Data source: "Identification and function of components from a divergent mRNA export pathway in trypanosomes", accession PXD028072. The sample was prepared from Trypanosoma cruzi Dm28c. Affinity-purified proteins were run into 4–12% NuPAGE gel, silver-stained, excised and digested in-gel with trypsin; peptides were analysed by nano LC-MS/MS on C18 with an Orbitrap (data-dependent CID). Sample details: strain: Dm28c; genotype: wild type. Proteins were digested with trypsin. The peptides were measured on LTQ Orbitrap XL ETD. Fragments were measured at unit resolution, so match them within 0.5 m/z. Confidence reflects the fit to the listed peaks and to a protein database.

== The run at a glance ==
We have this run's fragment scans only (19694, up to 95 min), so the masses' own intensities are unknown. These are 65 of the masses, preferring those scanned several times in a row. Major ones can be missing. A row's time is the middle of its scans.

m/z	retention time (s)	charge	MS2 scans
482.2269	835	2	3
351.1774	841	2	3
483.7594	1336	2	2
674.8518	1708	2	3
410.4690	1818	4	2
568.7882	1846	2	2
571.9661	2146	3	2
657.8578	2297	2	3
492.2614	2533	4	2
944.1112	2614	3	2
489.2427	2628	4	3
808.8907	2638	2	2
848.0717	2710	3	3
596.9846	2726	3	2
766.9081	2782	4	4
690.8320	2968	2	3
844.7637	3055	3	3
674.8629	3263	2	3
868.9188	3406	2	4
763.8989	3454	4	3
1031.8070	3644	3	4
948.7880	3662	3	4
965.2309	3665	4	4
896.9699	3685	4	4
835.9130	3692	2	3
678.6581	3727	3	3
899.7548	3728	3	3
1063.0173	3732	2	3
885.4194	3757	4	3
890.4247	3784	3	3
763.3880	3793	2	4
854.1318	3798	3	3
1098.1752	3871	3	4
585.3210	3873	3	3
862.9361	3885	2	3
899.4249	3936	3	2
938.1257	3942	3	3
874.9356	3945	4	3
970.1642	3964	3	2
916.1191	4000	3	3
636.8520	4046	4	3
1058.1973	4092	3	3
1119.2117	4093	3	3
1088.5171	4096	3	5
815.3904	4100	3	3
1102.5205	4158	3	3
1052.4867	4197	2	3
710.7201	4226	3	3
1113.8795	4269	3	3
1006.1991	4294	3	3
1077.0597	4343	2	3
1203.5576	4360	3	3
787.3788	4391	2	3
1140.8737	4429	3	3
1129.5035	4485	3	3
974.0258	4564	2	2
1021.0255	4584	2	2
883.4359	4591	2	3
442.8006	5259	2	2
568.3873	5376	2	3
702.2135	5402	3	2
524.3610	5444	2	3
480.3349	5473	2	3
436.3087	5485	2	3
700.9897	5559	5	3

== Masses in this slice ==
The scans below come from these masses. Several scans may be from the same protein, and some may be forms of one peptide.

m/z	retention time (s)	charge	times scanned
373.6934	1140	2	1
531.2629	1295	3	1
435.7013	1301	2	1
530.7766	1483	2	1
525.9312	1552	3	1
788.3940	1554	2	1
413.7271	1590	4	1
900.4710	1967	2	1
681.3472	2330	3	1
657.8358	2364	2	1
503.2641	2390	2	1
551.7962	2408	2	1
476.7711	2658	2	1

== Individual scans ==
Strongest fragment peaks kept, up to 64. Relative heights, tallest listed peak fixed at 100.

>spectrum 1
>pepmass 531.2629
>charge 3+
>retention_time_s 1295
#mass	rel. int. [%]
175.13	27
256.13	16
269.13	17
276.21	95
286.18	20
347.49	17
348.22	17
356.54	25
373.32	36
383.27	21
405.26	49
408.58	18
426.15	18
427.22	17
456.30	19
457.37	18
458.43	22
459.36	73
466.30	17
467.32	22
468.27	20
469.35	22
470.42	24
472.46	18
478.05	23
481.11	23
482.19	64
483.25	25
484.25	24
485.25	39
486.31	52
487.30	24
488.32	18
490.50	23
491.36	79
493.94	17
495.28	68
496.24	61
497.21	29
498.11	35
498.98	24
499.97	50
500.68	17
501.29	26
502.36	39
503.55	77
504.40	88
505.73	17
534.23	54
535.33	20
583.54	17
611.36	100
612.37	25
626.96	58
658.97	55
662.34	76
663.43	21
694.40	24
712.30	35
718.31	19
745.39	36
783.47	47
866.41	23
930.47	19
Interpreted peaks: 611.36 is b5; 276.21 is y2; 491.36 is y8^2; 662.34 is y5; 482.19 is b4; 658.97 is b11^2; 534.23 is y4; 405.26 is y3; 783.47 is b7; 712.30 is b6; 175.13 is y1; 612.37 is b5 13C; 483.25 is b4 13C; 694.40 is b6-H2O; 383.27 is b7-H2O^2; 663.43 is y5 13C; 535.33 is y4 13C; 930.47 is b8; 718.31 is y12^2; 256.13 is b2
Likeliest peptide: RVPEETAM[Oxidation]KEETR [0.99]

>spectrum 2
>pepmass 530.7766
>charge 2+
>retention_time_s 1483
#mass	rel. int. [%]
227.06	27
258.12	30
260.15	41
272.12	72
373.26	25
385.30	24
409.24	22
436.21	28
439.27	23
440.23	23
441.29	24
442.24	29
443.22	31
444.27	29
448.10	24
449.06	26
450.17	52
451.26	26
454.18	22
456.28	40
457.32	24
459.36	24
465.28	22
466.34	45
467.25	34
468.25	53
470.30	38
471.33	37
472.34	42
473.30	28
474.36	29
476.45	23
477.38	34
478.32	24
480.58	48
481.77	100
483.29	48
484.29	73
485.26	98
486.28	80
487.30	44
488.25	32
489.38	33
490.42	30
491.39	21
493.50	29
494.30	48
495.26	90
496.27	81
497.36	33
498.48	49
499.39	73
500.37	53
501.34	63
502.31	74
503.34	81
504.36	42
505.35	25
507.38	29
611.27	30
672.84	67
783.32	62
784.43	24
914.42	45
Interpreted peaks: 783.32 is b7; 450.17 is y4; 914.42 is b8; 260.15 is y2-H2O; 611.27 is b5; 784.43 is b7 13C; 465.28 is b4-NH3
Likeliest peptide: RVPEETAMK [0.90]

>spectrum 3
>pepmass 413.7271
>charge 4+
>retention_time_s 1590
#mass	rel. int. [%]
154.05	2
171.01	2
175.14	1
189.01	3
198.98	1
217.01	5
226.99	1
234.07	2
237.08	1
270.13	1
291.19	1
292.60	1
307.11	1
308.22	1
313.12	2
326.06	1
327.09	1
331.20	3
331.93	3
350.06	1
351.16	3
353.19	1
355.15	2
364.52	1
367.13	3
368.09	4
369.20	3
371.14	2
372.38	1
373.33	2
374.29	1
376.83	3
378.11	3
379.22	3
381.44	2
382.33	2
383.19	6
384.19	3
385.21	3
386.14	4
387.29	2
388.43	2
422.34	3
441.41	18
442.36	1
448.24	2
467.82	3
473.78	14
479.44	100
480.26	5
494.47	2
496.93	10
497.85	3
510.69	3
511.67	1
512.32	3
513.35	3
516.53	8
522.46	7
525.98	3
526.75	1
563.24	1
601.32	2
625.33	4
Interpreted peaks: 479.44 is b10^2 or y14^3; 441.41 is y13^3; 496.93 is y9^2; 217.01 is b2; 189.01 is a2; 448.24 is y8^2
Likeliest peptide: SENGGSKPSIARPVPR [0.99]

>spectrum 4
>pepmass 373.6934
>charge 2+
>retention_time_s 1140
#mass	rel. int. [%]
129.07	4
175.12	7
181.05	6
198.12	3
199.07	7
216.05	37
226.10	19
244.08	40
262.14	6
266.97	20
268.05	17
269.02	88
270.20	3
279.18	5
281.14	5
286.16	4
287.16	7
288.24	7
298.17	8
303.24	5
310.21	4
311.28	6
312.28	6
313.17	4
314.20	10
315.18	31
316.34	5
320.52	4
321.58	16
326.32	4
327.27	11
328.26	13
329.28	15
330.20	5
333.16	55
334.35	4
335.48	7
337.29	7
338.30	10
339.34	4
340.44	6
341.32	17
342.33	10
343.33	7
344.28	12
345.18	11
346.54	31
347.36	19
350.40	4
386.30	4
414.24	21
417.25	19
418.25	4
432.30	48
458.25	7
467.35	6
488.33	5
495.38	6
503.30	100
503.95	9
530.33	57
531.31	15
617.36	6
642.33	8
Interpreted peaks: 503.30 is y5; 333.16 is y3; 432.30 is y4; 244.08 is b2; 216.05 is a2; 315.18 is b3; 414.24 is b4; 226.10 is b2-H2O; 298.17 is b3-NH3; 287.16 is a3; 175.12 is y1; 262.14 is y2
Likeliest peptide: NEAVASR [0.99]

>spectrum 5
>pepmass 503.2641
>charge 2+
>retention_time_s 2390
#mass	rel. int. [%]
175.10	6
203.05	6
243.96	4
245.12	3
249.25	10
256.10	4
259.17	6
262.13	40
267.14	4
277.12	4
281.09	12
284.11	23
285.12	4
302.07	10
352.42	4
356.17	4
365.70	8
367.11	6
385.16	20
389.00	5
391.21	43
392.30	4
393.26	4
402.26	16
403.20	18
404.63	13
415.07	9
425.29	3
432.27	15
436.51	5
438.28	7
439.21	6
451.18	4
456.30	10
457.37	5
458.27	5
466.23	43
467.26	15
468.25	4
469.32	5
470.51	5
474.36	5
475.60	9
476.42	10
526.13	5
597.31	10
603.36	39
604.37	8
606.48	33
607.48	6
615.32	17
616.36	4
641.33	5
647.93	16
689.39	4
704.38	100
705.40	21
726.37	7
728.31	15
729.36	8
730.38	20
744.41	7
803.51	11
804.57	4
Interpreted peaks: 704.38 is y6; 391.21 is y3; 262.13 is y2; 603.36 is y5; 284.11 is b3-H2O; 705.40 is y6 13C; 385.16 is b4-H2O; 403.20 is b4; 615.32 is b6; 402.26 is y7^2; 803.51 is y7; 302.07 is b3; 597.31 is b6-H2O; 604.37 is y5 13C; 744.41 is b7; 726.37 is b7-H2O; 203.05 is b2; 616.36 is b6 13C; 804.57 is y7 13C; 392.30 is y3 13C
Likeliest peptide: DSVTVLESR [0.99]

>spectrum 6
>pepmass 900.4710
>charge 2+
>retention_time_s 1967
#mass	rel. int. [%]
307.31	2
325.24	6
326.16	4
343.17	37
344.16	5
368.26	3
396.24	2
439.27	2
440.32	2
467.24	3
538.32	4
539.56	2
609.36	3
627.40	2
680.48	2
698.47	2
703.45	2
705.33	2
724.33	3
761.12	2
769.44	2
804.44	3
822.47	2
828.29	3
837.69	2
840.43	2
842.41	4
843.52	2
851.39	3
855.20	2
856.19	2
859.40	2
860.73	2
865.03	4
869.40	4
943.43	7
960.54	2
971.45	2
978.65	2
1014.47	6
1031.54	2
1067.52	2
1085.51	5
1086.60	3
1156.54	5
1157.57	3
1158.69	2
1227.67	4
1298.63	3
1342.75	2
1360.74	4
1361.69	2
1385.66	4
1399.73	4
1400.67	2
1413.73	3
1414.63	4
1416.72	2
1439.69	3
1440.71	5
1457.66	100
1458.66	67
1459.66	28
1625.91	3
Interpreted peaks: 1457.66 is b17; 1458.66 is b17 13C; 343.17 is y3; 943.43 is y9-NH3; 325.24 is y3-H2O; 1014.47 is y10-NH3; 1440.71 is b17-NH3; 1156.54 is y12-NH3; 1399.73 is y15-NH3; 1227.67 is y13-NH3; 538.32 is b7-H2O; 1439.69 is b17-H2O; 609.36 is b8-H2O; 1625.91 is b19; 1298.63 is y14-NH3; 1157.57 is y12-NH3 13C; 467.24 is b6-H2O; 1400.67 is y15-NH3 13C; 769.44 is b10; 1342.75 is b16; 859.40 is y8; 1416.72 is y15; 1067.52 is b14-H2O; 440.32 is y4-H2O; 960.54 is y9; 840.43 is b11
Likeliest peptide: VAAAATAAAAATGSTRDPAR [0.99]

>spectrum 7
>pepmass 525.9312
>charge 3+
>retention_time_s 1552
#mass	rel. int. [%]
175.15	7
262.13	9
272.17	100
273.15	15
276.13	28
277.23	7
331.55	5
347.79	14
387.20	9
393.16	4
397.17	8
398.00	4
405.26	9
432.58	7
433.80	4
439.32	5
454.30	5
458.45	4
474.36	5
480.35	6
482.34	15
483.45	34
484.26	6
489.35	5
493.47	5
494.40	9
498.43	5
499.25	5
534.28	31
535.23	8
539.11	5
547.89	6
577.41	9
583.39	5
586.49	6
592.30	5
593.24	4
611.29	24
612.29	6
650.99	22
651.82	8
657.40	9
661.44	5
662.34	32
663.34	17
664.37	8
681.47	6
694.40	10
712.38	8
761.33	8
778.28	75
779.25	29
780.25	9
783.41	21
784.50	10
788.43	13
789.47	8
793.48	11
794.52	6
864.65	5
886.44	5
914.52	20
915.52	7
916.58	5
Against scan 1, the neutral mass is about 16.00 Da lighter. Shared peaks include scan 1's b5, b6, b7, y1, y2, y3, y4 and y5. Shifted by that mass, divided by the ion's charge: scan 1's b8 to 914.52, b11^2 to 650.99, y8^2 to 483.45.
Interpreted peaks: 483.45 is y8^2; 662.34 is y5; 534.28 is y4; 276.13 is y2; 611.29 is b5; 650.99 is b11^2; 783.41 is b7; 914.52 is b8; 663.34 is y5 13C; 482.34 is b4; 347.79 is b6-H2O^2; 793.48 is y6; 694.40 is b6-H2O; 784.50 is b7 13C; 577.41 is b10-H2O^2; 387.20 is y3-H2O; 405.26 is y3; 397.17 is y6^2; 535.23 is y4 13C; 712.38 is b6; 915.52 is b8 13C; 175.15 is y1; 547.89 is y9^2; 794.52 is y6 13C; 586.49 is b10^2; 454.30 is a4
Likeliest peptide: RVPEETAMKEETR [0.99]

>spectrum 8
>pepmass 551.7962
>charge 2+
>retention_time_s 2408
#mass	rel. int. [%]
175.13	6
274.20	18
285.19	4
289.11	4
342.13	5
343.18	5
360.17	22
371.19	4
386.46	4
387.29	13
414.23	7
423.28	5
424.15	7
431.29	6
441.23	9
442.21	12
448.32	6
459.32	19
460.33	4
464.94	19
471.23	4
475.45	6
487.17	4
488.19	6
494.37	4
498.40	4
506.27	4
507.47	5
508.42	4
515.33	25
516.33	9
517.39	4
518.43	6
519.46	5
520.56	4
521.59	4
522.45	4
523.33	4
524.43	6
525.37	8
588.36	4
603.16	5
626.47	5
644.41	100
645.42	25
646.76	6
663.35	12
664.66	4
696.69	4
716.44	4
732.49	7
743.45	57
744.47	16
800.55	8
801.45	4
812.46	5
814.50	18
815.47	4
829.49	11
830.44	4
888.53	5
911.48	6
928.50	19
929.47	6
Interpreted peaks: 644.41 is y5; 743.45 is y6; 515.33 is y4; 645.42 is y5 13C; 360.17 is b4; 928.50 is y8 or b9; 464.94 is y8^2; 459.32 is b5; 274.20 is y2; 814.50 is y7; 744.47 is y6 13C; 387.29 is y3; 442.21 is b5-NH3; 829.49 is b8; 516.33 is y4 13C; 441.23 is b5-H2O; 342.13 is b4-H2O; 626.47 is y5-H2O; 812.46 is b8-NH3; 498.40 is y4-NH3; 289.11 is b3; 830.44 is b8 13C; 716.44 is b7; 815.47 is y7 13C; 460.33 is b5 13C; 588.36 is b6
Likeliest peptide: SSNAVEQLVR [0.99]

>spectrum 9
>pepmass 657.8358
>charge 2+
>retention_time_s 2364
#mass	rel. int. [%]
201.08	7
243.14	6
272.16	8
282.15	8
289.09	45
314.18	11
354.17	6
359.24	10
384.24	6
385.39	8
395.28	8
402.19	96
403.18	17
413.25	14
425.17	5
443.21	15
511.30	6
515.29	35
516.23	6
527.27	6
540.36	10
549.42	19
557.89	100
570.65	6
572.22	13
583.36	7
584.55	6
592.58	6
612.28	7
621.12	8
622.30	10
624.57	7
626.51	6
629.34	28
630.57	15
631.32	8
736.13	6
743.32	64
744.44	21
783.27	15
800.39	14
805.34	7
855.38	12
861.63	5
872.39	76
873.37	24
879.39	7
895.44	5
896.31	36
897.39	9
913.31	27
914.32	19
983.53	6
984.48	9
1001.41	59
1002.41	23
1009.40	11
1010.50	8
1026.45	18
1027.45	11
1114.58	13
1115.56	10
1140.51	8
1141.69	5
Interpreted peaks: 557.89 is y9^2; 402.19 is y3; 872.39 is y7; 743.32 is y6; 1001.41 is y8; 289.09 is y2; 896.31 is b8-NH3; 515.29 is y4; 629.34 is y5; 913.31 is b8; 873.37 is y7 13C; 1002.41 is y8 13C; 744.44 is y6 13C; 914.32 is b8 13C; 1026.45 is b9; 403.18 is y3 13C; 783.27 is b7-NH3; 443.21 is b4; 800.39 is b7; 1114.58 is y9; 572.22 is b5; 855.38 is y7-NH3; 1009.40 is b9-NH3; 1027.45 is b9 13C; 314.18 is b3; 622.30 is y10^2; 1115.56 is y9 13C; 897.39 is b8-NH3 13C; 984.48 is y8-NH3; 1010.50 is b9-NH3 13C; 272.16 is y2-NH3; 1140.51 is b10; 612.28 is y5-NH3; 201.08 is b2; 516.23 is y4 13C; 983.53 is y8-H2O; 384.24 is y3-H2O; 895.44 is b8-H2O; 1141.69 is b10 13C; 425.17 is b4-H2O
Likeliest peptide: AEIEENNIINR [0.99]

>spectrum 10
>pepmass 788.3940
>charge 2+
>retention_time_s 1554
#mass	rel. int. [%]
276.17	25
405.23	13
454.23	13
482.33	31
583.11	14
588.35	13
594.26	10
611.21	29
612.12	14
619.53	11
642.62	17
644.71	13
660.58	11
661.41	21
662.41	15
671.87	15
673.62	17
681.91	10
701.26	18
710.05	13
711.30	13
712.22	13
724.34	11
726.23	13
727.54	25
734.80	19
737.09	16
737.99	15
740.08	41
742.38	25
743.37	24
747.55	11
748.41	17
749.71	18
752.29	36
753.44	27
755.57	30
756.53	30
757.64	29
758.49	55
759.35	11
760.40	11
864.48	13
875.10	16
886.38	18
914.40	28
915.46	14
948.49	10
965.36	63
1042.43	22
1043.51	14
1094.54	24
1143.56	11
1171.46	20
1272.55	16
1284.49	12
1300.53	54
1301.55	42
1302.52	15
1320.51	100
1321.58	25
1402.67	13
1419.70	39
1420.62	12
Same neutral mass as scan 7, in a different charge state and at about the same time. The peaks in common include that scan's b4, b5, b8, y2 and y3.
Interpreted peaks: 1320.51 is y11; 965.36 is y8; 1300.53 is b11; 1301.55 is b11 13C; 1419.70 is y12; 482.33 is b4; 611.21 is b5; 914.40 is b8; 276.17 is y2; 1321.58 is y11 13C; 1094.54 is y9; 1042.43 is b9; 1171.46 is b10; 701.26 is b12^2 or y12-H2O^2; 886.38 is a8; 1272.55 is a11; 915.46 is b8 13C; 1043.51 is b9 13C; 612.12 is b5 13C; 405.23 is y3; 454.23 is a4; 864.48 is y7; 1420.62 is y12 13C; 594.26 is b5-NH3
Likeliest peptide: RVPEETAMKEETR [0.99]

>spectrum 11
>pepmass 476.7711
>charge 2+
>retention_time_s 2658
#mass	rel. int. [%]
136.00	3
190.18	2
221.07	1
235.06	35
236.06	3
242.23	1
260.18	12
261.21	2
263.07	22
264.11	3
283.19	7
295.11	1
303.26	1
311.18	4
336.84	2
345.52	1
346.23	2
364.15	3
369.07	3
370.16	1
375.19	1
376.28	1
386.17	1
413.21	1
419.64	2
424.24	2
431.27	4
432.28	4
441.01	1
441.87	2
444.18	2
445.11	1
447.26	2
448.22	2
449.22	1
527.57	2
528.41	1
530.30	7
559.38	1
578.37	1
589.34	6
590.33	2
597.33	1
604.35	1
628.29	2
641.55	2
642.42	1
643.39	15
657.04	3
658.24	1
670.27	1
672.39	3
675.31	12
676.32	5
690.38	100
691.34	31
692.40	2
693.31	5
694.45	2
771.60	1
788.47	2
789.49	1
Interpreted peaks: 690.38 is y6; 235.06 is a2; 691.34 is y6 13C; 263.07 is b2; 675.31 is b6-H2O; 260.18 is y2; 589.34 is y5; 693.31 is b6; 364.15 is b3; 672.39 is y6-H2O; 346.23 is b3-H2O; 590.33 is y5 13C; 694.45 is b6 13C
Likeliest peptide: YVTLTDIK [0.99]

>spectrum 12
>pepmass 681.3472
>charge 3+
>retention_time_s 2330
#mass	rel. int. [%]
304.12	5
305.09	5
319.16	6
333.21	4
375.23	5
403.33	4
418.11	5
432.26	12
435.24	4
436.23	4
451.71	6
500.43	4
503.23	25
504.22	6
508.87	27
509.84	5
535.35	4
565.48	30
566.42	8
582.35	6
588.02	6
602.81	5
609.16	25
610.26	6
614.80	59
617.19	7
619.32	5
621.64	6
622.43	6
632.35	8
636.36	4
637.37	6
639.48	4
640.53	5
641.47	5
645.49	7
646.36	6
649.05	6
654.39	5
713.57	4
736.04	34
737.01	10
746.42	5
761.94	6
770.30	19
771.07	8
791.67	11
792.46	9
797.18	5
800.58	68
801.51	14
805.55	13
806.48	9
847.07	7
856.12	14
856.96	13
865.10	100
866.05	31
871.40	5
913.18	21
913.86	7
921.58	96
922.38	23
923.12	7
Against scan 4, this peptide measures about 1295.65 Da heavier. The peaks in common include that scan's y3, y4 and y5.
Interpreted peaks: 865.10 is y15^2; 921.58 is y16^2; 800.58 is y14^2; 614.80 is y16^3; 736.04 is y13^2; 565.48 is y10^2; 508.87 is y9^2; 503.23 is y5; 770.30 is b13^2; 432.26 is y4; 632.35 is y6; 504.22 is y5 13C; 746.42 is y7; 333.21 is y3
Likeliest peptide: AEIEENNIINRNEAVASR [0.99]

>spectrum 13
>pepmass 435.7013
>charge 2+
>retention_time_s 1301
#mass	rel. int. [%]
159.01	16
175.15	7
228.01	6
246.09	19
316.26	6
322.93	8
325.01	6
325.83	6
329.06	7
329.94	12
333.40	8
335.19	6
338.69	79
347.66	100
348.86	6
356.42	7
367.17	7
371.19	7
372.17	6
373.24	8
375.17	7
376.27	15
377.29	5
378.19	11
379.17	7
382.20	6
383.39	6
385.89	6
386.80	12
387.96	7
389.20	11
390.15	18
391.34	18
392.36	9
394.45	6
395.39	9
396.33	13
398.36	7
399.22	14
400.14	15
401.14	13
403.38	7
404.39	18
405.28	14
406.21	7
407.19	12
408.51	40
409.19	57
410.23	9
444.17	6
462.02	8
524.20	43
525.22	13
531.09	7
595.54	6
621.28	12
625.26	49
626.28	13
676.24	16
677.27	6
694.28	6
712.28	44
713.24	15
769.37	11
Interpreted peaks: 347.66 is y6-H2O^2; 409.19 is y3; 625.26 is y5; 712.28 is y6; 524.20 is y4; 246.09 is b3 or y2; 159.01 is b2; 713.24 is y6 13C; 626.28 is y5 13C; 525.22 is y4 13C; 769.37 is y7; 410.23 is y3 13C; 175.15 is y1; 329.06 is b4-H2O; 444.17 is b5-H2O; 694.28 is y6-H2O
Likeliest peptide: TGSTDYAR [0.99]

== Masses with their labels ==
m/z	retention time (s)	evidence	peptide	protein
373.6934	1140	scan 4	NEAVASR	NTF2 domain-containing protein (A0A2V2VFX3)
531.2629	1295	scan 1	RVPEETAM[Oxidation]KEETR	NTF2 domain-containing protein (A0A2V2VFX3)
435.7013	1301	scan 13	TGSTDYAR	NTF2 domain-containing protein (A0A2V2VFX3)
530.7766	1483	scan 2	RVPEETAMK	NTF2 domain-containing protein (A0A2V2VFX3)
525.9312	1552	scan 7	RVPEETAMKEETR	NTF2 domain-containing protein (A0A2V2VFX3)
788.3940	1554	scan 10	RVPEETAMKEETR	NTF2 domain-containing protein (A0A2V2VFX3)
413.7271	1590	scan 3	SENGGSKPSIARPVPR	NTF2 domain-containing protein (A0A2V2VFX3)
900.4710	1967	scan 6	VAAAATAAAAATGSTRDPAR	NTF2 domain-containing protein (A0A2V2VFX3)
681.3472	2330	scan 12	AEIEENNIINRNEAVASR	NTF2 domain-containing protein (A0A2V2VFX3)
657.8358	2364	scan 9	AEIEENNIINR	NTF2 domain-containing protein (A0A2V2VFX3)
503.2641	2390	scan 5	DSVTVLESR	NTF2 domain-containing protein (A0A2V2VFX3)
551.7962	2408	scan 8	SSNAVEQLVR	NTF2 domain-containing protein (A0A2V2VFX3)
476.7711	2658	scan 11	YVTLTDIK	NTF2 domain-containing protein (A0A2V2VFX3)

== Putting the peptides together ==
- Scans 1, 2, 3, 4, 5, 6, 7, 8, 9, 10, 11, 12 and 13: 11 peptides of NTF2 domain-containing protein (C3747_271g40, A0A2V2VFX3). These scans cover residues 334-349, 362-392, 400-419, 427-434, 441-448 and 478-496 of its 504 residues.